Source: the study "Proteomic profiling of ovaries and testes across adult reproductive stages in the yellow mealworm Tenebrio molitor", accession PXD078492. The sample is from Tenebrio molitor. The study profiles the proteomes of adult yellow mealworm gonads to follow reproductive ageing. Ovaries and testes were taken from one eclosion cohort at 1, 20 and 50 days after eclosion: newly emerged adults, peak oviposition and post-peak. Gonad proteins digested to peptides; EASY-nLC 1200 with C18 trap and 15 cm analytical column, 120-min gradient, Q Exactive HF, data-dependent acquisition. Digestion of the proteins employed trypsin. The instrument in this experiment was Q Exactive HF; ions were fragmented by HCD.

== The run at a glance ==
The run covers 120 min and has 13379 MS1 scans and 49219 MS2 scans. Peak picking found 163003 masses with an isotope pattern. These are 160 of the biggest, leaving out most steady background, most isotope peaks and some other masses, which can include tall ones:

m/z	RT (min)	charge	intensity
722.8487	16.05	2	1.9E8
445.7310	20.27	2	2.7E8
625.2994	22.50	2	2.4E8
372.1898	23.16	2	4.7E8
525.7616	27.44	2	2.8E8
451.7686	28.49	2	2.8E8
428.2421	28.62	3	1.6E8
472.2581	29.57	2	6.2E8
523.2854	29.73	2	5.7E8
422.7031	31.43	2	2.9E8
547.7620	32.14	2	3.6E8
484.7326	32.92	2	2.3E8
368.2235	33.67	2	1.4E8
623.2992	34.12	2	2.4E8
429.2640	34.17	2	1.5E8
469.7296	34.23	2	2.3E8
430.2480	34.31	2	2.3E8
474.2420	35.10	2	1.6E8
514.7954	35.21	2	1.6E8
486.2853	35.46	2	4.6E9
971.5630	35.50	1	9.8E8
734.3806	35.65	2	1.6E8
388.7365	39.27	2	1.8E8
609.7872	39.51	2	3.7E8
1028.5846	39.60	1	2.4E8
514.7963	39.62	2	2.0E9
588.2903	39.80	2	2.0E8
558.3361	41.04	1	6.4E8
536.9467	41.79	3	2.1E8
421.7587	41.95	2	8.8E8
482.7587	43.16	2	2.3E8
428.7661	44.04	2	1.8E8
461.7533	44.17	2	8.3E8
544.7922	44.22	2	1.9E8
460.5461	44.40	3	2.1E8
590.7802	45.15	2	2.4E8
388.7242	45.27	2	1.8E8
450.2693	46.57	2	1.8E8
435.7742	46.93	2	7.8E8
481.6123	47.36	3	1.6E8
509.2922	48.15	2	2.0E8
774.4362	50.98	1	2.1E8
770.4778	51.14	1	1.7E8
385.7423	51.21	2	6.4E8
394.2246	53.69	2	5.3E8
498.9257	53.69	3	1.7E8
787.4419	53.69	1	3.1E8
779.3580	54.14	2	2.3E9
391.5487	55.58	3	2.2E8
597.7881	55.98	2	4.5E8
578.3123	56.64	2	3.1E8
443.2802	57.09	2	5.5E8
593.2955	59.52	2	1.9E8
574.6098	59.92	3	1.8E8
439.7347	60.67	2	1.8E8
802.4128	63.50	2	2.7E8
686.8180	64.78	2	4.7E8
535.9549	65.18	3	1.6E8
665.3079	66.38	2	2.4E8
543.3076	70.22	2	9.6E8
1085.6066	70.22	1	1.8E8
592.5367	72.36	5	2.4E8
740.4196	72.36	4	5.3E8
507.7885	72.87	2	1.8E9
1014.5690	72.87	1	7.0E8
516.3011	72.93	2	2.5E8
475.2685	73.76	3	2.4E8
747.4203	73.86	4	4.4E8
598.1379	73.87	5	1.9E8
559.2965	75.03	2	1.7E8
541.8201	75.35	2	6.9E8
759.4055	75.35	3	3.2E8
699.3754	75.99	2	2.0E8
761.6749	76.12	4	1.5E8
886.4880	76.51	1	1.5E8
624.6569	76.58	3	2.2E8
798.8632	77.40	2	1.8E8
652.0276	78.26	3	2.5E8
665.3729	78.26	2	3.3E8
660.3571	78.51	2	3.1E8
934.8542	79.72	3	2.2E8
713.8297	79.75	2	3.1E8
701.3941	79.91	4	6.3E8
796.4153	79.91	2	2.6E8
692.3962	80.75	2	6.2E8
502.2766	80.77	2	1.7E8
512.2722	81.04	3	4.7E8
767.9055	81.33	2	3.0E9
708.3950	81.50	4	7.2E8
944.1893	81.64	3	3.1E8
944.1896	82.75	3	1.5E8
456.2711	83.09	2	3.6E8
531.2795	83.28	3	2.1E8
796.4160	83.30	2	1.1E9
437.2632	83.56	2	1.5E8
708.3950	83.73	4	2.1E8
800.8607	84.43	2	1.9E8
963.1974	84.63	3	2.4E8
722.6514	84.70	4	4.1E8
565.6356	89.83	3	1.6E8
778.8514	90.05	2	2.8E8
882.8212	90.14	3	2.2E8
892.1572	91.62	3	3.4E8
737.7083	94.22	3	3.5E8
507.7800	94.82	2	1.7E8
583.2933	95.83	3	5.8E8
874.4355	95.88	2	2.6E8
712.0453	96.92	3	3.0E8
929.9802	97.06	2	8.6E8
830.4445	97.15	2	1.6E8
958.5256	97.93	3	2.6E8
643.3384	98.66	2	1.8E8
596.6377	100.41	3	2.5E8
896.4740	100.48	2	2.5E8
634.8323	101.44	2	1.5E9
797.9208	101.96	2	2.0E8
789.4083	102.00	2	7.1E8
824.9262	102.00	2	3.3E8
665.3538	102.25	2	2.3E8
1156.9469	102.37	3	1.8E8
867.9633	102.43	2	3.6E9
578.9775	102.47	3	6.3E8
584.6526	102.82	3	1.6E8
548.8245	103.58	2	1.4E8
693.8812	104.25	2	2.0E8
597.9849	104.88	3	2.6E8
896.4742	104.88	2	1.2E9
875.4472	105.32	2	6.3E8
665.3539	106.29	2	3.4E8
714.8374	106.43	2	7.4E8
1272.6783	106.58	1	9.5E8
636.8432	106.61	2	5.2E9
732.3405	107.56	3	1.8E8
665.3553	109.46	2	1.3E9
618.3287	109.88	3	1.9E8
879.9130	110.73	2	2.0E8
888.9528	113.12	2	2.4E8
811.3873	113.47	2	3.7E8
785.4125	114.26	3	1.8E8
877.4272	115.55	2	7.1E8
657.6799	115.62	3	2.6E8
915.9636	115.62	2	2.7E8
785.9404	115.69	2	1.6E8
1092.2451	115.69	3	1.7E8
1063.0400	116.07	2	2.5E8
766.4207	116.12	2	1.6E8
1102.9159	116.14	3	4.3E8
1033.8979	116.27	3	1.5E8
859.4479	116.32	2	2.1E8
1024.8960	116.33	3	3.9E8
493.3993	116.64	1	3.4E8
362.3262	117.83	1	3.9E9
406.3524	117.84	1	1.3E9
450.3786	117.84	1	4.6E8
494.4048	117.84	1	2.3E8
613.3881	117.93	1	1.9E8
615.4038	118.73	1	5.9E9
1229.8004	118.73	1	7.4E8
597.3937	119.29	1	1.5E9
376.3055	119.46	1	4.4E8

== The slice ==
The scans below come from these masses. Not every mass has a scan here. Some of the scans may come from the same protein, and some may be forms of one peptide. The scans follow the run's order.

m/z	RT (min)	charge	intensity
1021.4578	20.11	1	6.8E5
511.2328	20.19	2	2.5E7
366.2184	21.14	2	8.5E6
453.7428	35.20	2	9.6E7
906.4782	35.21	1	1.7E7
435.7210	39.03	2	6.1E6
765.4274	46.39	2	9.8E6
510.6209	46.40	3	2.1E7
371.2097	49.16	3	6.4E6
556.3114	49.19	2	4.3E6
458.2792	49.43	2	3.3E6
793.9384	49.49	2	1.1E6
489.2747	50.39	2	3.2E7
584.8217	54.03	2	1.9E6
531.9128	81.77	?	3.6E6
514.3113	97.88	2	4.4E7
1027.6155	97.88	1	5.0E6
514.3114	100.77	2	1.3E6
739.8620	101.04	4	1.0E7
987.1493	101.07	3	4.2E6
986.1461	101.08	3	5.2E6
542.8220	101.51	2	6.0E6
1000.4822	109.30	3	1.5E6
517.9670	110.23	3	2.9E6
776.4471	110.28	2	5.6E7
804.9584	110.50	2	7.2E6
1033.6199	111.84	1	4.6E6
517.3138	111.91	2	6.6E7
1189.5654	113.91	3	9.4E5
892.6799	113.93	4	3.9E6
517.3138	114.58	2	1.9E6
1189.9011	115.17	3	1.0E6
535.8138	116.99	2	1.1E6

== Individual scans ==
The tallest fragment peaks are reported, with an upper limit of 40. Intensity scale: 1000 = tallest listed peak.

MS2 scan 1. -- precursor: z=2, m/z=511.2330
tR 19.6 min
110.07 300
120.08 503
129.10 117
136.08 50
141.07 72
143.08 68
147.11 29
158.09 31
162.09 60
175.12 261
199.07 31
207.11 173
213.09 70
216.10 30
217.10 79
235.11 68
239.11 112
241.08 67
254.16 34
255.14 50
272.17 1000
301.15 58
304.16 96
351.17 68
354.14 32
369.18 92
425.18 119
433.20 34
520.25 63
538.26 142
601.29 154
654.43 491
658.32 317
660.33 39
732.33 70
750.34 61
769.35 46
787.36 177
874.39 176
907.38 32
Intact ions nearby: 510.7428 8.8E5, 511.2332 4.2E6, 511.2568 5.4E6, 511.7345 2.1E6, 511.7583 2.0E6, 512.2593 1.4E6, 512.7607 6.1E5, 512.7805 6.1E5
Ions assigned:
mz,ion
175.12,y1
304.16,y2
433.20,y3
601.29,y5
301.15,y5++
658.32,y6
787.36,y7
874.39,y8
235.11,b2
158.09,y1-NH3
769.35,y7-H2O
217.10,b2-H2O
207.11,a2
120.08,imm. F
Putative peptide: FSEGPAEER, 0.99
From: Apolipophorin (GEV33_014302, A0A8J6LD42)

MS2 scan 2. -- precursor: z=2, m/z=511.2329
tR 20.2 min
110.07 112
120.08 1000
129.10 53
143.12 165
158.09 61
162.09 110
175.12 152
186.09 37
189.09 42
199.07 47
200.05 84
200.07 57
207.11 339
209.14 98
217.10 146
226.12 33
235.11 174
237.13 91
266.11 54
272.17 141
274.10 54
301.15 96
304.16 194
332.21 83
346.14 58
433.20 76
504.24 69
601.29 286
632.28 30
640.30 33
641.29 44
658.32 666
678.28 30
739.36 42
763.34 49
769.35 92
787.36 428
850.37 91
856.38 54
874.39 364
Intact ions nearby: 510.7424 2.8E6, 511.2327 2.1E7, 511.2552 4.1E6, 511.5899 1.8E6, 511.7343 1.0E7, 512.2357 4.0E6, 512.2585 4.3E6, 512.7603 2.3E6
The same precursor as scan 1. The peaks in common include that scan's y1, y2, y3, y5, y5++, y6, y7 and y8.
Ions assigned:
mz,ion
175.12,y1
304.16,y2
433.20,y3
504.24,y4
601.29,y5
301.15,y5++
658.32,y6
787.36,y7
874.39,y8
235.11,b2
158.09,y1-NH3
640.30,y6-H2O
641.29,y6-NH3
769.35,y7-H2O
856.38,y8-H2O
217.10,b2-H2O
346.14,b3-H2O
207.11,a2
226.12,int(GPA)
274.10,int(SEG)
120.08,imm. F
Putative peptide: FSEGPAEER, 0.99
From: Apolipophorin (GEV33_014302, A0A8J6LD42)

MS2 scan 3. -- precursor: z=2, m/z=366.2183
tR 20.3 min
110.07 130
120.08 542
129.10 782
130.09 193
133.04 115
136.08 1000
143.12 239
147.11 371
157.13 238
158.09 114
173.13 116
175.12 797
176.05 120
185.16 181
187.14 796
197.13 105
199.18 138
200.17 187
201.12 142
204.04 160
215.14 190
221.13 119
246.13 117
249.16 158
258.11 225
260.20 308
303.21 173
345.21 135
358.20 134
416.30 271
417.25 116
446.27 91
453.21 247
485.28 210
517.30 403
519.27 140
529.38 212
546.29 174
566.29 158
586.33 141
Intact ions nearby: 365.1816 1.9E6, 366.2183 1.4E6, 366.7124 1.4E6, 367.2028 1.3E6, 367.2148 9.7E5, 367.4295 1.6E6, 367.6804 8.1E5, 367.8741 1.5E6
Ions assigned:
mz,ion
147.11,y1
260.20,y2
517.30,y5
215.14,b2
129.10,y1-H2O
130.09,y1-NH3
358.20,y3-NH3
197.13,b2-H2O
187.14,a2
258.11,int(AAD)
Putative peptide: TLAADLK, 0.98
From: Apolipophorin (GEV33_014302, A0A8J6LD42)

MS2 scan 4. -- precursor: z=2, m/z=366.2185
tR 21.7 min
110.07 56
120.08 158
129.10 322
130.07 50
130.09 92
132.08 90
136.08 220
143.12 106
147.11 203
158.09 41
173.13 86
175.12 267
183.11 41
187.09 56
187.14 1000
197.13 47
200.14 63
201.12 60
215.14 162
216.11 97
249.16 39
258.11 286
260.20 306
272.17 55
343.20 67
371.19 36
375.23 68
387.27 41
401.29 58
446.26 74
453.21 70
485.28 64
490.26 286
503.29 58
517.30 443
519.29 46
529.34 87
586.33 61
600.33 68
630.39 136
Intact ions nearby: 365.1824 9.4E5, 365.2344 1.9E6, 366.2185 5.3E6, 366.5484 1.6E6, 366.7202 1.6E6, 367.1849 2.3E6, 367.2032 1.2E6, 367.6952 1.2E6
The same precursor as scan 3. Recurring here: that scan's b2, y1, y2 and y5.
Ions assigned:
mz,ion
147.11,y1
260.20,y2
375.23,y3
446.26,y4
517.30,y5
215.14,b2
129.10,y1-H2O
130.09,y1-NH3
197.13,b2-H2O
187.14,a2
258.11,int(AAD)
371.19,int(LAAD)
Putative peptide: TLAADLK, 0.99
From: Apolipophorin (GEV33_014302, A0A8J6LD42)

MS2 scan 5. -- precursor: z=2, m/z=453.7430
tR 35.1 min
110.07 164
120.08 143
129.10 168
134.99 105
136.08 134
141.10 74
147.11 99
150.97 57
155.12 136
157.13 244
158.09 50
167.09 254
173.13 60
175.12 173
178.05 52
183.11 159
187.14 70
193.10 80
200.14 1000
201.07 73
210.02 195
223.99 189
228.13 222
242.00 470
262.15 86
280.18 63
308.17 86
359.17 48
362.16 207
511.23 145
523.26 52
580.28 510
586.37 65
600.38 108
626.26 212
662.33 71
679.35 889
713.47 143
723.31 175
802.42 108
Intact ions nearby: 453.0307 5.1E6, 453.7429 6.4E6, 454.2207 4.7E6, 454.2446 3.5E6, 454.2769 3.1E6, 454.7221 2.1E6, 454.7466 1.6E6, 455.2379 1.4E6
Ions assigned:
mz,ion
175.12,y1
262.15,y2
523.26,y4
580.28,y5
679.35,y6
228.13,b2
158.09,y1-NH3
359.17,y3-NH3
662.33,y6-NH3
200.14,a2
120.08,imm. F
Putative peptide: NIVGFNSR, 0.99
From: Apolipophorin (GEV33_014302, A0A8J6LD42)

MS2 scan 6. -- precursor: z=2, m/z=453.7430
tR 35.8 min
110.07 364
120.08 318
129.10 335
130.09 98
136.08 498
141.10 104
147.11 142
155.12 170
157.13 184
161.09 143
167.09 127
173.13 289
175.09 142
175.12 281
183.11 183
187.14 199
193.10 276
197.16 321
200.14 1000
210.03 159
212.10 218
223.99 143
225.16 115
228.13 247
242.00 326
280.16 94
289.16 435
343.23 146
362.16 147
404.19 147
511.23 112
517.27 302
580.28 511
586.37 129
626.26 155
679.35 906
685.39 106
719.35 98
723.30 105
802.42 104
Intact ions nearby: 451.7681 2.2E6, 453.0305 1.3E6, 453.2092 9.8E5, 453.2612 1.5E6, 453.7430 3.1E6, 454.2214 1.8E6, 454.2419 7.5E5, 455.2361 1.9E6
Same precursor as scan 5. Shared peaks include that scan's b2, y1, y5 and y6.
Ions assigned:
mz,ion
175.12,y1
580.28,y5
679.35,y6
228.13,b2
200.14,a2
120.08,imm. F
Putative peptide: NIVGFNSR, 0.90
From: Apolipophorin (GEV33_014302, A0A8J6LD42)

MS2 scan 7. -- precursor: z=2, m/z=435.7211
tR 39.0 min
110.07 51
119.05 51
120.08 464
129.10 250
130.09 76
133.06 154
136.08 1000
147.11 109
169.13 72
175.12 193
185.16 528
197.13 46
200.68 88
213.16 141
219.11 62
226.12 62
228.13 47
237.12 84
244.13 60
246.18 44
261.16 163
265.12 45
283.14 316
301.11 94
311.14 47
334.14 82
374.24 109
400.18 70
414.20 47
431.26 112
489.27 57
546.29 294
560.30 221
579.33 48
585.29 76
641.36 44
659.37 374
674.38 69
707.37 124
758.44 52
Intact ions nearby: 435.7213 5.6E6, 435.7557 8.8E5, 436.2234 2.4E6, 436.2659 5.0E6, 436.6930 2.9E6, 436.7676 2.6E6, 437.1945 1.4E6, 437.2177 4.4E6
Ions assigned:
mz,ion
147.11,y1
261.16,y2
374.24,y3
489.27,y4
560.30,y5
707.37,y6
311.14,b2
129.10,y1-H2O
130.09,y1-NH3
244.13,y2-NH3
283.14,a2
219.11,int(FA)
228.13,int(LN)
334.14,int(FAD)
414.20,int(ADLN)
120.08,imm. F
136.08,imm. Y
Putative peptide: YFADLNK, 0.99
From: Apolipophorin (GEV33_014302, A0A8J6LD42)

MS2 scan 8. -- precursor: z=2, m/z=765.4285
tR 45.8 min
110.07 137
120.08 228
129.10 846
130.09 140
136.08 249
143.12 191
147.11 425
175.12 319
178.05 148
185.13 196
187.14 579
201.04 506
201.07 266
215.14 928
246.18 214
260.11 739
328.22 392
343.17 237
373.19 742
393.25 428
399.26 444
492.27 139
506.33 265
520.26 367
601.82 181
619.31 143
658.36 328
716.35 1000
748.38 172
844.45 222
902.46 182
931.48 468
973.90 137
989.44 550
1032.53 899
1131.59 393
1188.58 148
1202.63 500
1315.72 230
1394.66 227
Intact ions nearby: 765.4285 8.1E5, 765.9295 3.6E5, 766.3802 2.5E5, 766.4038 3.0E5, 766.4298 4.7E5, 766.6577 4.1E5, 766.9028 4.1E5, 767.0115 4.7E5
Ions assigned:
mz,ion
175.12,y1
716.35,y6
844.45,y7
931.48,y8
1032.53,y9
1131.59,y10
1202.63,y11
601.82,y11++
1315.72,y12
658.36,y12++
215.14,b2
328.22,b3
399.26,b4
187.14,a2
185.13,int(IA)
Putative peptide: TIIAVTSKPC(+57.02)QVGR, 0.99
From: Apolipophorin (GEV33_014302, A0A8J6LD42)

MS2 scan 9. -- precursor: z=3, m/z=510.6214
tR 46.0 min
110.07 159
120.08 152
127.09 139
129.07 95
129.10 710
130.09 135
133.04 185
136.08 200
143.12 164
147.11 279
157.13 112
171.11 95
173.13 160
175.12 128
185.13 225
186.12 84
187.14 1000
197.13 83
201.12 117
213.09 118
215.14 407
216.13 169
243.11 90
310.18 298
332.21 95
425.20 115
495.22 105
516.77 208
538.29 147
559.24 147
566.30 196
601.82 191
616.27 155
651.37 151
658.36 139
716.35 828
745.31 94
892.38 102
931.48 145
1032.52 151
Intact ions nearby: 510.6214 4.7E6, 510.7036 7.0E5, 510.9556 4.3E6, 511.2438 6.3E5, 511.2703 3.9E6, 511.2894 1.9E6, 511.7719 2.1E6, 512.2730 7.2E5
The same neutral mass as scan 8, in a different charge state and at about the same time. Recurring here: scan 8's b2, y1, y6, y8, y9, y11++ and y12++.
Ions assigned:
mz,ion
175.12,y1
716.35,y6
931.48,y8
1032.52,y9
516.77,y9++
566.30,y10++
601.82,y11++
658.36,y12++
215.14,b2
197.13,b2-H2O
187.14,a2
143.12,int(AV-CO)
157.13,int(IA-CO)
171.11,int(AV)
173.13,int(VT-CO)
185.13,int(IA)
201.12,int(VT)
216.13,int(SK)
133.04,imm. C(cam)
Putative peptide: TIIAVTSKPC(+57.02)QVGR, 0.99
From: Apolipophorin (GEV33_014302, A0A8J6LD42)
Apparently also in the isolation window: AGNQLLDYK, charge 2, m/z 511.27; its peaks: b2 129.07, y1 147.11, b3 243.11, y2 310.18, y3 425.20, y4 538.29, y5 651.37

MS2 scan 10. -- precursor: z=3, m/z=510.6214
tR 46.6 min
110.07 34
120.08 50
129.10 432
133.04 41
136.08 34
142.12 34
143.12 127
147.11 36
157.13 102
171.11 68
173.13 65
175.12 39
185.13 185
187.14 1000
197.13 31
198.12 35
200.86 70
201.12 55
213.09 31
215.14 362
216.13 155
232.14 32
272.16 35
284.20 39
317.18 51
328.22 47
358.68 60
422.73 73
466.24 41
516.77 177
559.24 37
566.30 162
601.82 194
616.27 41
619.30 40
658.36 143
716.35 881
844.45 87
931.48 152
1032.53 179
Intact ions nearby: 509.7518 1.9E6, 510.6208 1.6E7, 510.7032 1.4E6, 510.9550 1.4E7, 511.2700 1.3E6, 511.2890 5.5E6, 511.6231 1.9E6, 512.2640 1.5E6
Same precursor as scan 9. The peaks in common include that scan's y1, y6, y8, y9, y9++, y10++, y11++ and y12++.
Ions assigned:
mz,ion
175.12,y1
232.14,y2
619.30,y5
716.35,y6
358.68,y6++
844.45,y7
422.73,y7++
931.48,y8
466.24,y8++
1032.53,y9
516.77,y9++
566.30,y10++
601.82,y11++
658.36,y12++
215.14,b2
328.22,b3
197.13,b2-H2O
187.14,a2
143.12,int(AV-CO)
157.13,int(IA-CO)
171.11,int(AV)
173.13,int(VT-CO)
185.13,int(IA)
198.12,int(SK-H2O)
201.12,int(VT)
216.13,int(SK)
272.16,int(AVT)
284.20,int(IAV)
317.18,int(TSK)
133.04,imm. C(cam)
Putative peptide: TIIAVTSKPC(+57.02)QVGR, 0.99
From: Apolipophorin (GEV33_014302, A0A8J6LD42)

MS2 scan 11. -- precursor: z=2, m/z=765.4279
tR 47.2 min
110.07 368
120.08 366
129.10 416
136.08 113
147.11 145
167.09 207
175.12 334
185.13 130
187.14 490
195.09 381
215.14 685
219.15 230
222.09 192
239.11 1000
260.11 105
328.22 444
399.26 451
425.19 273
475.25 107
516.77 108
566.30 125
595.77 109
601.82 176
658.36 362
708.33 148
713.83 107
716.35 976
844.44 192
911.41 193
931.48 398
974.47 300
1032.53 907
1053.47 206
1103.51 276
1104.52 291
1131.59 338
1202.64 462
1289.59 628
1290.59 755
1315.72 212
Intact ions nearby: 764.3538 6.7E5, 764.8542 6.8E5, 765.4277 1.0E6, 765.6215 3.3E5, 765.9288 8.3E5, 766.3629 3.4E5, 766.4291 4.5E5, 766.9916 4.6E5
Same neutral mass as scan 9, at another charge. The peaks in common include scan 9's y1, y6, y8, y9, y9++, y10++, y11++ and y12++.
Ions assigned:
mz,ion
175.12,y1
716.35,y6
844.44,y7
931.48,y8
1032.53,y9
516.77,y9++
1131.59,y10
566.30,y10++
1202.64,y11
601.82,y11++
1315.72,y12
658.36,y12++
215.14,b2
328.22,b3
399.26,b4
187.14,a2
185.13,int(IA)
Putative peptide: TIIAVTSKPC(+57.02)QVGR, 0.99
From: Apolipophorin (GEV33_014302, A0A8J6LD42)
Apparently also in the isolation window: THWEGEELAHYR, charge 2, m/z 764.35; its peaks: b2 239.11, b3 425.19, y8 974.47, y9 1103.51, y10 1289.59

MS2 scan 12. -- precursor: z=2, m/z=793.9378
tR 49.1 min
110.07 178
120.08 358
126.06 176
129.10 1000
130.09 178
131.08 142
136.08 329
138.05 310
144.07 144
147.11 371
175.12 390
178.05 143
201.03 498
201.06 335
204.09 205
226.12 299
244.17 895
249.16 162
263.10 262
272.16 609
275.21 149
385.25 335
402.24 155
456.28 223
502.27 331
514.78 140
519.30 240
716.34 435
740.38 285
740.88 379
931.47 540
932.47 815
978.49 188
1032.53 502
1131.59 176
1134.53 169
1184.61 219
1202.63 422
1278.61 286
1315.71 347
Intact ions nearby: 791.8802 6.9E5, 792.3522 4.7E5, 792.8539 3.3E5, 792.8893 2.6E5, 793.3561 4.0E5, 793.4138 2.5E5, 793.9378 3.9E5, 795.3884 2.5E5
Ions assigned:
mz,ion
175.12,y1
716.34,y6
931.47,y8
1032.53,y9
1131.59,y10
1202.63,y11
1315.71,y12
272.16,b2
385.25,b3
456.28,b4
1184.61,y11-H2O
131.08,a1
244.17,a2
Putative peptide: (+57.02)-TIIAVTSKPC(+57.02)QVGR, 0.45; else anything else, 0.55
From: Apolipophorin (GEV33_014302, A0A8J6LD42), if the peptide is right

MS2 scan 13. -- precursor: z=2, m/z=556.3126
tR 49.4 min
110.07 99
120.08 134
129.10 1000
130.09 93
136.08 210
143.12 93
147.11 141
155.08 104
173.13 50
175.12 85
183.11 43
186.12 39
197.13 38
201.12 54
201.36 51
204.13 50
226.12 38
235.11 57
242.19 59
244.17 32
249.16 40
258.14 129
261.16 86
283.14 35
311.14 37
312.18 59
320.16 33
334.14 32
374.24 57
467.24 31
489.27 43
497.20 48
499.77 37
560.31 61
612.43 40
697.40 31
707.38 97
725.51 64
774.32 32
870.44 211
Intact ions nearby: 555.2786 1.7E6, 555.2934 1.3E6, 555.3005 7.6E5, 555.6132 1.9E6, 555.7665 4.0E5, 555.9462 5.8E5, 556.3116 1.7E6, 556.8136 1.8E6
Compared with scan 7, this peptide measures about 241.18 Da heavier. Recurring here: that scan's y1, y2, y3, y4, y5 and y6.
Ions assigned:
mz,ion
147.11,y1
261.16,y2
374.24,y3
489.27,y4
560.31,y5
707.38,y6
870.44,y7
499.77,y8++
242.19,b2
312.18,b5++
129.10,y1-H2O
130.09,y1-NH3
334.14,int(FAD)
497.20,int(YFAD)
120.08,imm. F
136.08,imm. Y
Putative peptide: IKYFADLNK, 0.99
From: Apolipophorin (GEV33_014302, A0A8J6LD42)

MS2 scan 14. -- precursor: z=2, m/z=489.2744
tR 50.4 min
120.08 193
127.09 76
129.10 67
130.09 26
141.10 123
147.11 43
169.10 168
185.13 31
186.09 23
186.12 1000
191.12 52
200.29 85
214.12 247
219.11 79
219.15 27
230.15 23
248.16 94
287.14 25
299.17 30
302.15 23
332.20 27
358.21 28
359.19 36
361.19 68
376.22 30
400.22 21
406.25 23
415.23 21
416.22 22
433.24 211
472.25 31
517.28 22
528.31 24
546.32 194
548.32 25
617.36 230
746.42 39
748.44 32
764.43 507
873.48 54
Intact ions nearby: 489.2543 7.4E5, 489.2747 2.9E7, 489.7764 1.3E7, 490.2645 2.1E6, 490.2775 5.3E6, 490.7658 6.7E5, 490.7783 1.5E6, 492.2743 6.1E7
Ions assigned:
mz,ion
147.11,y1
248.16,y2
376.22,y3
433.24,y4
546.32,y5
617.36,y6
764.43,y7
214.12,b2
361.19,b3
129.10,y1-H2O
130.09,y1-NH3
230.15,y2-H2O
358.21,y3-H2O
359.19,y3-NH3
415.23,y4-H2O
416.22,y4-NH3
528.31,y5-H2O
746.42,y7-H2O
186.12,a2
185.13,int(AL)
186.09,int(GQ)
191.12,int(FA-CO)
219.11,int(FA)
287.14,int(GQT)
299.17,int(LGQ)
332.20,int(FAL)
400.22,int(LGQT)
120.08,imm. F
Putative peptide: NVFALGQTK, 0.99
From: Apolipophorin (GEV33_014302, A0A8J6LD42)

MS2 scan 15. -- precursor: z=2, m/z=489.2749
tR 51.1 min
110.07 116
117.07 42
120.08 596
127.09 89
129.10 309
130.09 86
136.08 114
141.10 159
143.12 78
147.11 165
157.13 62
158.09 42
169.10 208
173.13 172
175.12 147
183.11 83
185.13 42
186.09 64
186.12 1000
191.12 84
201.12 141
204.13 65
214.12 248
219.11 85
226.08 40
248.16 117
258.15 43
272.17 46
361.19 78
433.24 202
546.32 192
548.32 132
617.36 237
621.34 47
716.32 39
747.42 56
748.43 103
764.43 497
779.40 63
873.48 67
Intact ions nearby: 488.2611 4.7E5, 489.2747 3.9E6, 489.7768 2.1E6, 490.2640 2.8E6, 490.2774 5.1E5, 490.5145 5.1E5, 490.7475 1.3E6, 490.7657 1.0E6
Same precursor as scan 14. Recurring here: that scan's b2, b3, y1, y2, y4, y5, y6 and y7.
Ions assigned:
mz,ion
147.11,y1
248.16,y2
433.24,y4
546.32,y5
617.36,y6
764.43,y7
214.12,b2
361.19,b3
129.10,y1-H2O
130.09,y1-NH3
186.12,a2
157.13,int(AL-CO)
158.09,int(GQ-CO)
185.13,int(AL)
186.09,int(GQ)
191.12,int(FA-CO)
219.11,int(FA)
120.08,imm. F
Putative peptide: NVFALGQTK, 0.99
From: Apolipophorin (GEV33_014302, A0A8J6LD42)

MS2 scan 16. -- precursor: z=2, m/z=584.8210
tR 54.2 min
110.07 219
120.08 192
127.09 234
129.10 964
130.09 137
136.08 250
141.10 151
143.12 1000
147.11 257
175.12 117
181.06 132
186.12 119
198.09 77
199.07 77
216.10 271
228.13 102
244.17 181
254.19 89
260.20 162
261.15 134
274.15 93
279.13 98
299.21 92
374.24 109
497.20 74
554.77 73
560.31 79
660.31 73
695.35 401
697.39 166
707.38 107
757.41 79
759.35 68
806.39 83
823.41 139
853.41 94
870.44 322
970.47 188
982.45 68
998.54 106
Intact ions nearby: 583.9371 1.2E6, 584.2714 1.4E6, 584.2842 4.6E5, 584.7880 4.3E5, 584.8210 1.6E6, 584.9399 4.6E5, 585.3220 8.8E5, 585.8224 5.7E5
Relative to scan 13, the neutral mass is about 57.02 Da heavier. Recurring here: scan 13's y1, y2, y3, y5, y6 and y7. Shifted by that mass: scan 13's b2 to 299.21.
Ions assigned:
mz,ion
147.11,y1
261.15,y2
374.24,y3
560.31,y5
707.38,y6
870.44,y7
998.54,y8
299.21,b2
129.10,y1-H2O
130.09,y1-NH3
853.41,y7-NH3
143.12,a1
497.20,int(YFAD)
120.08,imm. F
136.08,imm. Y
Putative peptide: (+57.02)-IKYFADLNK, 0.90
From: Apolipophorin (GEV33_014302, A0A8J6LD42)

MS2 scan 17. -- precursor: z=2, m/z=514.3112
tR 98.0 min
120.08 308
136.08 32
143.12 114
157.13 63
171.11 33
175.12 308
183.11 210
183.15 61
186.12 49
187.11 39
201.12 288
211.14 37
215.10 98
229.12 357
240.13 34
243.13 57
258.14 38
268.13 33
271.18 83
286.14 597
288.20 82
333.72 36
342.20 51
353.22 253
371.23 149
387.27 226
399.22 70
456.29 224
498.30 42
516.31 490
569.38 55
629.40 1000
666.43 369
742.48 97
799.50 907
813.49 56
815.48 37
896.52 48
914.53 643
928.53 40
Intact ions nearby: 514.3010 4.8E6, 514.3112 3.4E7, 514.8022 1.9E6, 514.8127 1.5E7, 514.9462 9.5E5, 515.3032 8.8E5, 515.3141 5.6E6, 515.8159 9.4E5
Ions assigned:
mz,ion
175.12,y1
288.20,y2
387.27,y3
516.31,y4
629.40,y5
742.48,y6
799.50,y7
914.53,y8
229.12,b2
286.14,b3
399.22,b4
271.18,y2-NH3
498.30,y4-H2O
896.52,y8-H2O
268.13,b3-H2O
201.12,a2
258.14,a3
371.23,a4
143.12,int(GL-CO)
171.11,int(GL)
243.13,int(LE)
342.20,int(LEV)
Putative peptide: LDGLLEVIR, 0.99
From: Apolipophorin (GEV33_014302, A0A8J6LD42)

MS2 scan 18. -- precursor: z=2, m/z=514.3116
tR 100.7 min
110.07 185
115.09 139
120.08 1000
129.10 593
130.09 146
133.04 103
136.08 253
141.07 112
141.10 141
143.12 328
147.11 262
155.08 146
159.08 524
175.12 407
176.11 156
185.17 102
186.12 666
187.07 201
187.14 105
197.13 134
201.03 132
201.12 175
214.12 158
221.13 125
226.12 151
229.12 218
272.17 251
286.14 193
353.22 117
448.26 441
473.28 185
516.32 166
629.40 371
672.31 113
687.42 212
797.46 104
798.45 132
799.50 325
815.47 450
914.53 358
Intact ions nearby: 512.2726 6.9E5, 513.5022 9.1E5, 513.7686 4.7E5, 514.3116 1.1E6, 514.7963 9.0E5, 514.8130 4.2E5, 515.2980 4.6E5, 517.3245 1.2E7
Same precursor as scan 17, but 3 min later. The peaks in common include that scan's b2, b3, y1, y4, y5, y7 and y8.
Ions assigned:
mz,ion
175.12,y1
516.32,y4
629.40,y5
799.50,y7
914.53,y8
229.12,b2
286.14,b3
201.12,a2
Putative peptide: LDGLLEVIR, 0.99
From: Apolipophorin (GEV33_014302, A0A8J6LD42)

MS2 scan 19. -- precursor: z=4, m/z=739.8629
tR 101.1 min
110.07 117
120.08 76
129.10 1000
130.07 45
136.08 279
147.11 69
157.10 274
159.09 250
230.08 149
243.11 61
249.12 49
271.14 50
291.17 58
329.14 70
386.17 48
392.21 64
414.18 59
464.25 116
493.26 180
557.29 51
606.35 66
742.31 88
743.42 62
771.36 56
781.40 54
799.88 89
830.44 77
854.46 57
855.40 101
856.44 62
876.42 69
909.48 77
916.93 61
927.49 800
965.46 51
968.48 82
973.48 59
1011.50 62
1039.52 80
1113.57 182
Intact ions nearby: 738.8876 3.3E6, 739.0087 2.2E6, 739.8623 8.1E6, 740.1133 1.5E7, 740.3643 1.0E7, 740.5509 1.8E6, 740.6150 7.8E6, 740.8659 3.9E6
Ions assigned:
mz,ion
147.11,y1
291.17,y3
392.21,y4
493.26,y5
606.35,y6
830.44,y8
927.49,y9
464.25,y9++
1113.57,y10
557.29,y10++
771.36,y14++
799.88,y15++
916.93,y17++
973.48,y18++
157.10,b2
271.14,b3
386.17,b4
909.48,y9-H2O
129.10,a2
230.08,int(ND)
243.11,int(NQ)
329.14,int(VND)
414.18,int(EFH)
110.07,imm. H
120.08,imm. F
136.08,imm. Y
159.09,imm. W
Putative peptide: GVNDVEFHIIAYGGENQWPSHITTGSK, 0.99
From: Apolipophorin (GEV33_014302, A0A8J6LD42)

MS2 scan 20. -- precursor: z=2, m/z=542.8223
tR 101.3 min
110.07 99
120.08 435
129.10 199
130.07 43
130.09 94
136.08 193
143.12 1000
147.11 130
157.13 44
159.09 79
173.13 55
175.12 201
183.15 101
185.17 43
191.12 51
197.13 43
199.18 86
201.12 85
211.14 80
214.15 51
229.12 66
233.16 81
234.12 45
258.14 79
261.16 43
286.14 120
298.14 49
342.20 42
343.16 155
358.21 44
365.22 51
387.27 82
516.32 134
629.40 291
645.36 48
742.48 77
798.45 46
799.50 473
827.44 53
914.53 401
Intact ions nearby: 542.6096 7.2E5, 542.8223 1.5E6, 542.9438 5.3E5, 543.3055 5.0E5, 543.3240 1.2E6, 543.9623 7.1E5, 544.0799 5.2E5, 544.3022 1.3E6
Relative to scan 18, the neutral mass is about 57.02 Da heavier. Recurring here: that scan's y1, y4, y5, y7 and y8. Shifted by that mass: scan 18's b2 to 286.14, b3 to 343.16.
Ions assigned:
mz,ion
175.12,y1
387.27,y3
516.32,y4
629.40,y5
742.48,y6
799.50,y7
914.53,y8
286.14,b2
343.16,b3
143.12,a1
258.14,a2
201.12,int(EV-CO)
229.12,int(EV)
342.20,int(LEV)
Putative peptide: (+57.02)-LDGLLEVIR, 0.85; else anything else, 0.15
From: Apolipophorin (GEV33_014302, A0A8J6LD42)

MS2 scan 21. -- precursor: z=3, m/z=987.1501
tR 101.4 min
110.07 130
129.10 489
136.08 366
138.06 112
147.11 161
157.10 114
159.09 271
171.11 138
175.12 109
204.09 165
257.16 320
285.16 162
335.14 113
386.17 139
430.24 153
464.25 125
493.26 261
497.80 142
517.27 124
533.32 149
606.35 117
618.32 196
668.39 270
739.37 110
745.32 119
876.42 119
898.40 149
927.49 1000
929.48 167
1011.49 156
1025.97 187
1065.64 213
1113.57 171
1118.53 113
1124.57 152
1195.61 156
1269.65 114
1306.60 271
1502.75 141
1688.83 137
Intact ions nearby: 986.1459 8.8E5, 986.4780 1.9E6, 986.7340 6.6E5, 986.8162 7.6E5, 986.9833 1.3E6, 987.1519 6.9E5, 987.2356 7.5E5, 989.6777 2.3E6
Ions assigned:
mz,ion
147.11,y1
493.26,y5
606.35,y6
927.49,y9
464.25,y9++
1113.57,y10
157.10,b2
386.17,b4
898.40,b8
1011.49,b9
1124.57,b10
1195.61,b11
129.10,a2
110.07,imm. H
136.08,imm. Y
159.09,imm. W
Putative peptide: GVNDVEFHIIAYGGENQWPSHITTGSK via the M+3 peak, 0.90
From: Apolipophorin (GEV33_014302, A0A8J6LD42)

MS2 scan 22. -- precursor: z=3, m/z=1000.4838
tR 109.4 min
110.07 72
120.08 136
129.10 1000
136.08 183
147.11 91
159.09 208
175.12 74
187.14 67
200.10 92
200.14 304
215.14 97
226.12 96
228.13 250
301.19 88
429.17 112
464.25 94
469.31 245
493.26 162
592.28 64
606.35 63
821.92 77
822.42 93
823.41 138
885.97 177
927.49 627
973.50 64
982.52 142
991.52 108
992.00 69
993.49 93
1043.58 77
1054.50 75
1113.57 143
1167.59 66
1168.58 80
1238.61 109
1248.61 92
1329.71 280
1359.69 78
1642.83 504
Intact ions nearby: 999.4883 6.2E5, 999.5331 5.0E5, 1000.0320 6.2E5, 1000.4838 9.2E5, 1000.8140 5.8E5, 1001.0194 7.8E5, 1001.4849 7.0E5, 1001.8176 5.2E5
Ions assigned:
mz,ion
147.11,y1
493.26,y5
606.35,y6
927.49,y9
464.25,y9++
1113.57,y10
200.10,b2
429.17,b4
1054.50,b9
1167.59,b10
1238.61,b11
129.10,y1-H2O
110.07,imm. H
120.08,imm. F
136.08,imm. Y
159.09,imm. W
Putative peptide: (+43.01)-GVNDVEFHIIAYGGENQWPSHITTGSK, 0.25; else anything else, 0.75
From: Apolipophorin (GEV33_014302, A0A8J6LD42), if the peptide is right

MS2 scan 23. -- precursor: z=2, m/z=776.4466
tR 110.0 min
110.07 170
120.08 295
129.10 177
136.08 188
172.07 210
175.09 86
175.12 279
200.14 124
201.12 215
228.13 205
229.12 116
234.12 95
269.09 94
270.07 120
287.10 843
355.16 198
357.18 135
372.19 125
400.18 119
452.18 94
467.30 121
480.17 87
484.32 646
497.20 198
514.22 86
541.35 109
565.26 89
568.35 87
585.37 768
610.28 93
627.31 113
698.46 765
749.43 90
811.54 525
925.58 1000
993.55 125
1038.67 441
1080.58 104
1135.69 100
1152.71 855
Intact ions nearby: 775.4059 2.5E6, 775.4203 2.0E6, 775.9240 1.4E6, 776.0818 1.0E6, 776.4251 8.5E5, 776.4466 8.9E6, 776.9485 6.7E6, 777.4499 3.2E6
Ions assigned:
mz,ion
175.12,y1
484.32,y4
585.37,y5
698.46,y6
811.54,y7
925.58,y8
1038.67,y9
1152.71,y10
172.07,b2
287.10,b3
400.18,b4
514.22,b5
627.31,b6
467.30,y4-NH3
568.35,y5-NH3
1135.69,y10-NH3
269.09,b3-H2O
270.07,b3-NH3
497.20,b5-NH3
610.28,b6-NH3
372.19,a4
200.14,int(IN-CO)
201.12,int(DI-CO)
228.13,int(IN)
229.12,int(DI)
Putative peptide: GNDINLNLITPVLR, 0.99
From: Apolipophorin (GEV33_014302, A0A8J6LD42)

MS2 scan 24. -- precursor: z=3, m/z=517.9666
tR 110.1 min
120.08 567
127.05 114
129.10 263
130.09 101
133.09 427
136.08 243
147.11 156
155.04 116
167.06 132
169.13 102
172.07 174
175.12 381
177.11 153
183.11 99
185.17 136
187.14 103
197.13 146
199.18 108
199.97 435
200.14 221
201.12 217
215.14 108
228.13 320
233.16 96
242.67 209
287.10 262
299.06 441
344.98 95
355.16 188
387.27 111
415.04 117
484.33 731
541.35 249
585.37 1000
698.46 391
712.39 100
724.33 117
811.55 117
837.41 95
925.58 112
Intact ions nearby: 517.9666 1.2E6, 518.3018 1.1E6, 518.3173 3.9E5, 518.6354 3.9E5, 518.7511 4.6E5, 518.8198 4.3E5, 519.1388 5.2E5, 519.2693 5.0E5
The same neutral mass as scan 23, in a different charge state and at about the same time. Shared peaks include that scan's b2, b3, y1, y4, y5, y6 and y8.
Ions assigned:
mz,ion
175.12,y1
387.27,y3
484.33,y4
242.67,y4++
585.37,y5
698.46,y6
925.58,y8
172.07,b2
287.10,b3
155.04,b2-NH3
724.33,b7-NH3
837.41,b8-NH3
169.13,int(PV-CO)
187.14,int(IT-CO)
197.13,int(PV)
200.14,int(IN-CO)
215.14,int(IT)
228.13,int(IN)
Putative peptide: GNDINLNLITPVLR, 0.99
From: Apolipophorin (GEV33_014302, A0A8J6LD42)

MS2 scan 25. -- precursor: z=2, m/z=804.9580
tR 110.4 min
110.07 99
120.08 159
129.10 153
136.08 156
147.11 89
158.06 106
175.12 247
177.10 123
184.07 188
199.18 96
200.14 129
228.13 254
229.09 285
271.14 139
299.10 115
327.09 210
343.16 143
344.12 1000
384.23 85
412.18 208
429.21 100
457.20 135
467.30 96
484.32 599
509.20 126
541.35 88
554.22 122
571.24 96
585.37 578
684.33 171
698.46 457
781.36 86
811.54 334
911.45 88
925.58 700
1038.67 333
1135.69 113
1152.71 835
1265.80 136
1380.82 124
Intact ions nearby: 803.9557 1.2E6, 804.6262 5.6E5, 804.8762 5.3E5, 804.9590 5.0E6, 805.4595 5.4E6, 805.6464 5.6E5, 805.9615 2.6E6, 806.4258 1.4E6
Against scan 23, this peptide measures about 57.02 Da heavier. Shared peaks include scan 23's y1, y4, y5, y6, y7, y8, y9 and y10. Moved by the same mass: that scan's b2 to 229.09, b3 to 344.12, b4 to 457.20, b5 to 571.24, b6 to 684.33.
Ions assigned:
mz,ion
175.12,y1
484.32,y4
585.37,y5
698.46,y6
811.54,y7
925.58,y8
1038.67,y9
1152.71,y10
1265.80,y11
1380.82,y12
229.09,b2
344.12,b3
457.20,b4
571.24,b5
684.33,b6
911.45,b8
467.30,y4-NH3
327.09,b3-NH3
554.22,b5-NH3
429.21,a4
200.14,int(IN-CO)
228.13,int(IN)
343.16,int(NDI)
Putative peptide: (+57.02)-GNDINLNLITPVLR, 0.60; else anything else, 0.40
From: Apolipophorin (GEV33_014302, A0A8J6LD42), if the peptide is right

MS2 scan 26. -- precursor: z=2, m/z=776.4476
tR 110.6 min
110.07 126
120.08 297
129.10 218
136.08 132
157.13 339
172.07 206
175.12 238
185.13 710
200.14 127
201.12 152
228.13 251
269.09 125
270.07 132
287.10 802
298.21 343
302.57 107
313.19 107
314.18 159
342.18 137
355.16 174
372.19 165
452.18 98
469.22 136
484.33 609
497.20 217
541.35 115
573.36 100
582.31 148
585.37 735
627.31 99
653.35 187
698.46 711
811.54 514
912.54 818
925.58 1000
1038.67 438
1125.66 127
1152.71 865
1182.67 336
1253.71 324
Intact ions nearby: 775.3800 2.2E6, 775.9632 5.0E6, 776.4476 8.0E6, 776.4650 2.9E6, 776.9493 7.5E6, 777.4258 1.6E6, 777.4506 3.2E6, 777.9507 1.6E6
Same precursor as scan 23. Shared peaks include scan 23's y1, y4, y5, y6, y7, y8, y9 and y10.
Ions assigned:
mz,ion
175.12,y1
484.33,y4
585.37,y5
698.46,y6
811.54,y7
925.58,y8
1038.67,y9
1152.71,y10
172.07,b2
287.10,b3
627.31,b6
269.09,b3-H2O
270.07,b3-NH3
497.20,b5-NH3
200.14,int(IN-CO)
228.13,int(IN)
342.18,int(NLN)
Putative peptide: GNDINLNLITPVLR, 0.99
From: Apolipophorin (GEV33_014302, A0A8J6LD42)

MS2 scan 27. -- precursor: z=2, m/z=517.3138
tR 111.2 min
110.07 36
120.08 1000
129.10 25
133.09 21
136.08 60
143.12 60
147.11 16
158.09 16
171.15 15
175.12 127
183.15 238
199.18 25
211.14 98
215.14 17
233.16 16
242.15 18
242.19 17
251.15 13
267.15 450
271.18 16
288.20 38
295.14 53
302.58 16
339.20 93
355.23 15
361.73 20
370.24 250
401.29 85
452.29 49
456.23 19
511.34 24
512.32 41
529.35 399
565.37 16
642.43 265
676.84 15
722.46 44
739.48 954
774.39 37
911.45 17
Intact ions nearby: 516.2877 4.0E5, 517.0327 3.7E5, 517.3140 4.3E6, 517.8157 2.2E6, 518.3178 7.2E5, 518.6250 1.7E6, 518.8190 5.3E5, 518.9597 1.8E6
Ions assigned:
mz,ion
175.12,y1
288.20,y2
401.29,y3
529.35,y4
642.43,y5
739.48,y6
370.24,y6++
295.14,b2
158.09,y1-NH3
271.18,y2-NH3
511.34,y4-H2O
512.32,y4-NH3
722.46,y6-NH3
361.73,y6-NH3++
267.15,a2
183.15,int(PL-CO)
211.14,int(PL)
242.15,int(LQ)
339.20,int(PLQ)
355.23,int(LQL)
452.29,int(PLQL)
565.37,int(PLQLL)
120.08,imm. F
Putative peptide: FFPLQLLR, 0.99
From: Apolipophorin (GEV33_014302, A0A8J6LD42)

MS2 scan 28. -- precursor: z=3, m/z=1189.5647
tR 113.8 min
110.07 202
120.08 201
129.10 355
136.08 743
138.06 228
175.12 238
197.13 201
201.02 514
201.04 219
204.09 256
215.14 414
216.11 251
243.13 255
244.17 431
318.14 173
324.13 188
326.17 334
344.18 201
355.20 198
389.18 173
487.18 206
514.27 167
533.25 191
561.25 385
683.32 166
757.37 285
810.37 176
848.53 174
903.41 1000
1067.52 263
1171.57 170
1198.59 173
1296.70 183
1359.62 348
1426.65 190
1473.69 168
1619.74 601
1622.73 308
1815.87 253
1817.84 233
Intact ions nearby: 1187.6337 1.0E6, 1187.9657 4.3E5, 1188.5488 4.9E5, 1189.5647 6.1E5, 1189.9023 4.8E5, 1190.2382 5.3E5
Ions assigned:
mz,ion
244.17,y2
848.53,y7
1473.69,y25++
243.13,b2
344.18,b3
129.10,y1-H2O
355.20,y3-NH3
326.17,b3-H2O
215.14,a2
110.07,imm. H
120.08,imm. F
136.08,imm. Y
Putative peptide: ELTYNDYC(+57.02)IDFTVHNDGNVFVSDHILLQPK, 0.60; else anything else, 0.40
From: Apolipophorin (GEV33_014302, A0A8J6LD42), if the peptide is right

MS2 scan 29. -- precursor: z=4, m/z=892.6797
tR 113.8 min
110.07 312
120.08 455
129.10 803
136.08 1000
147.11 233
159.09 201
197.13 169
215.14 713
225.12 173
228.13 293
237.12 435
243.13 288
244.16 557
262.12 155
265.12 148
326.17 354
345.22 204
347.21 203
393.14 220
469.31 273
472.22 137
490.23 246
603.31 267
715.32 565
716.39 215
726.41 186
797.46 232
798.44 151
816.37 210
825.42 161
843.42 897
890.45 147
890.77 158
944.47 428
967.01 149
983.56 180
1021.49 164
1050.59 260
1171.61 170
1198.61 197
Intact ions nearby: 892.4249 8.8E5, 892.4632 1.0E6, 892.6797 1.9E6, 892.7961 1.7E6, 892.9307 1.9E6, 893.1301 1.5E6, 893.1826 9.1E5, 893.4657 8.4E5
Ions assigned:
mz,ion
147.11,y1
244.16,y2
1050.59,y9
944.47,y24+++
243.13,b2
129.10,y1-H2O
225.12,b2-H2O
326.17,b3-H2O
215.14,a2
393.14,int(YND)
110.07,imm. H
120.08,imm. F
136.08,imm. Y
Putative peptide: ELTYNDYC(+57.02)IDFTVHNDGNVFVSDHILLQPK via the M+1 peak, 0.60; else anything else, 0.40
From: Apolipophorin (GEV33_014302, A0A8J6LD42), if the peptide is right

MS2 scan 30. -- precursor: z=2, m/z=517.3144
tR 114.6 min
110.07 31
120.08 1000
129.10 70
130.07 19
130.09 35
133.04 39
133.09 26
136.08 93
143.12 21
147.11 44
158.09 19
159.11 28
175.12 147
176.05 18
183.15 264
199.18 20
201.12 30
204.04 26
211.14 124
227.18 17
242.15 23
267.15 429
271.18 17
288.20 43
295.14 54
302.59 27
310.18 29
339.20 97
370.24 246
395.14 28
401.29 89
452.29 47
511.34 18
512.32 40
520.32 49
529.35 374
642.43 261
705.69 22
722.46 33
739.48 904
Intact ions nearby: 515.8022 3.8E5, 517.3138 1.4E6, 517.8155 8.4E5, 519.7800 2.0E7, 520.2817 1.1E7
The same precursor as scan 27, but 3 min later. Recurring here: that scan's b2, y1, y2, y3, y4, y5, y6 and y6++.
Ions assigned:
mz,ion
175.12,y1
288.20,y2
401.29,y3
529.35,y4
642.43,y5
739.48,y6
370.24,y6++
295.14,b2
158.09,y1-NH3
271.18,y2-NH3
511.34,y4-H2O
512.32,y4-NH3
722.46,y6-NH3
267.15,a2
183.15,int(PL-CO)
199.18,int(LL-CO)
211.14,int(PL)
227.18,int(LL)
242.15,int(LQ)
339.20,int(PLQ)
452.29,int(PLQL)
120.08,imm. F
Putative peptide: FFPLQLLR, 0.99
From: Apolipophorin (GEV33_014302, A0A8J6LD42)

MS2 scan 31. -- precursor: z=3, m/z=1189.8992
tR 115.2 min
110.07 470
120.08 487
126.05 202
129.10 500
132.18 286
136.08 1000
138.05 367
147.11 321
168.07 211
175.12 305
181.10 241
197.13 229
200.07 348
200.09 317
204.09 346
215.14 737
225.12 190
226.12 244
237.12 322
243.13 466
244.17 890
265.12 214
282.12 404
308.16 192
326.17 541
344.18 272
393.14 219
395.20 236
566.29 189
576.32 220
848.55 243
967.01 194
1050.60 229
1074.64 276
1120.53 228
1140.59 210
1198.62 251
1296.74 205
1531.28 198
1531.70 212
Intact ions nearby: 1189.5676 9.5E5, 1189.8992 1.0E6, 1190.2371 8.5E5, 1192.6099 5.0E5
Ions assigned:
mz,ion
147.11,y1
244.17,y2
848.55,y7
1050.60,y9
1296.74,y11
967.01,y17++
1140.59,y20++
243.13,b2
344.18,b3
129.10,y1-H2O
225.12,b2-H2O
326.17,b3-H2O
215.14,a2
226.12,int(QP)
237.12,int(TY-CO)
265.12,int(TY)
110.07,imm. H
120.08,imm. F
136.08,imm. Y
Putative peptide: ELTYN(+0.98)DYC(+57.02)IDFTVHNDGNVFVSDHILLQPK, 0.45; else ELTYNDYC(+57.02)IDFTVHNDGNVFVSDHILLQPK via the M+1 peak, 0.40; else anything else, 0.15
Either deamidation, or the instrument picked a heavier isotope.
From: Apolipophorin (GEV33_014302, A0A8J6LD42)

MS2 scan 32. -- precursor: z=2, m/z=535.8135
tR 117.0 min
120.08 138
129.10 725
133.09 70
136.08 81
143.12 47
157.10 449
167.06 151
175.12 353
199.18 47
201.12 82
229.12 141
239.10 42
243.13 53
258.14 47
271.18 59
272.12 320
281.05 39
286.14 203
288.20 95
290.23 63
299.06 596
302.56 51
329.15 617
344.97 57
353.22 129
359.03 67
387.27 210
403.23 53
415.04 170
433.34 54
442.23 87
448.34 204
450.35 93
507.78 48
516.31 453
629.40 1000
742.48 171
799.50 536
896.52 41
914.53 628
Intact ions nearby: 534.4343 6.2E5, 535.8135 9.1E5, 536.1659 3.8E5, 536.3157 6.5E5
Against scan 20, this peptide measures about 14.02 Da lighter. The peaks in common include that scan's y1, y3, y4, y5, y6, y7 and y8. Moved by the same mass: that scan's b2 to 272.12, b3 to 329.15.
Ions assigned:
mz,ion
175.12,y1
288.20,y2
387.27,y3
516.31,y4
629.40,y5
742.48,y6
799.50,y7
914.53,y8
157.10,b1
272.12,b2
329.15,b3
442.23,b4
271.18,y2-NH3
129.10,a1
201.12,int(EV-CO)
229.12,int(EV)
243.13,int(LE)
286.14,int(DGL)
Putative peptide: (+43.01)-LDGLLEVIR, 0.90
From: Apolipophorin (GEV33_014302, A0A8J6LD42)

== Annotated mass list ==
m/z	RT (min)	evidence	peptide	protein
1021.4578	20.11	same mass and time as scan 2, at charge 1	FSEGPAEER	Apolipophorin (A0A8J6LD42)
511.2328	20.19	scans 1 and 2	FSEGPAEER	Apolipophorin (A0A8J6LD42)
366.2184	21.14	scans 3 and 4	TLAADLK	Apolipophorin (A0A8J6LD42)
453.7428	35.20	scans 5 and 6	NIVGFNSR	Apolipophorin (A0A8J6LD42)
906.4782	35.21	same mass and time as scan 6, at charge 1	NIVGFNSR	Apolipophorin (A0A8J6LD42)
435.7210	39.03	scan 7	YFADLNK	Apolipophorin (A0A8J6LD42)
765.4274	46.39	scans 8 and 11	TIIAVTSKPC(+57.02)QVGR	Apolipophorin (A0A8J6LD42)
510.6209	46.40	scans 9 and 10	TIIAVTSKPC(+57.02)QVGR	Apolipophorin (A0A8J6LD42)
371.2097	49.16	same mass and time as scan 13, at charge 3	IKYFADLNK	Apolipophorin (A0A8J6LD42)
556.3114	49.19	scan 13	IKYFADLNK	Apolipophorin (A0A8J6LD42)
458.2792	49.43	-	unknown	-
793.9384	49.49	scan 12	(+57.02)-TIIAVTSKPC(+57.02)QVGR (only a guess)	Apolipophorin (A0A8J6LD42), if the peptide is right
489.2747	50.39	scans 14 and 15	NVFALGQTK	Apolipophorin (A0A8J6LD42)
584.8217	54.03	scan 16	(+57.02)-IKYFADLNK	Apolipophorin (A0A8J6LD42)
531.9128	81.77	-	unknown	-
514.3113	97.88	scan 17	LDGLLEVIR	Apolipophorin (A0A8J6LD42)
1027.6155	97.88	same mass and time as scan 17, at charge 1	LDGLLEVIR	Apolipophorin (A0A8J6LD42)
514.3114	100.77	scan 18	LDGLLEVIR	Apolipophorin (A0A8J6LD42)
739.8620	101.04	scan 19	GVNDVEFHIIAYGGENQWPSHITTGSK	Apolipophorin (A0A8J6LD42)
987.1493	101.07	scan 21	GVNDVEFHIIAYGGENQWPSHITTGSK via the M+3 peak	Apolipophorin (A0A8J6LD42)
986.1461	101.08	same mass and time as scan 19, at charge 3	GVNDVEFHIIAYGGENQWPSHITTGSK	Apolipophorin (A0A8J6LD42)
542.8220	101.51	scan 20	(+57.02)-LDGLLEVIR	Apolipophorin (A0A8J6LD42)
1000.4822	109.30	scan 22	(+43.01)-GVNDVEFHIIAYGGENQWPSHITTGSK (only a guess)	Apolipophorin (A0A8J6LD42), if the peptide is right
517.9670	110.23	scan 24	GNDINLNLITPVLR	Apolipophorin (A0A8J6LD42)
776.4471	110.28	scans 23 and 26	GNDINLNLITPVLR	Apolipophorin (A0A8J6LD42)
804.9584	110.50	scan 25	(+57.02)-GNDINLNLITPVLR (uncertain)	Apolipophorin (A0A8J6LD42), if the peptide is right
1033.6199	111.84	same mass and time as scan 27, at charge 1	FFPLQLLR	Apolipophorin (A0A8J6LD42)
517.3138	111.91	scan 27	FFPLQLLR	Apolipophorin (A0A8J6LD42)
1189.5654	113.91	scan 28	ELTYNDYC(+57.02)IDFTVHNDGNVFVSDHILLQPK (uncertain)	Apolipophorin (A0A8J6LD42), if the peptide is right
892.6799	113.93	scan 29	ELTYNDYC(+57.02)IDFTVHNDGNVFVSDHILLQPK via the M+1 peak (uncertain)	Apolipophorin (A0A8J6LD42), if the peptide is right
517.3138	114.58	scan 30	FFPLQLLR	Apolipophorin (A0A8J6LD42)
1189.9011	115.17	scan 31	ELTYN(+0.98)DYC(+57.02)IDFTVHNDGNVFVSDHILLQPK (uncertain)	Apolipophorin (A0A8J6LD42)
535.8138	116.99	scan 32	(+43.01)-LDGLLEVIR	Apolipophorin (A0A8J6LD42)

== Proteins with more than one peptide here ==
- Scans 1, 2, 3, 4, 5, 6, 7, 8, 9, 10, 11, 13, 14, 15, 16, 17, 18, 19, 20, 21, 23, 24, 26, 27, 30, 31 and 32: 12 peptides of Apolipophorin (GEV33_014302, A0A8J6LD42). These scans cover residues 3094-3120, 3132-3140, 3148-3163, 3190-3211, 3217-3230, 3239-3255 and 3258-3296 of its 3355 residues. Scans 12, 22, 25, 28 and 29 may belong here too.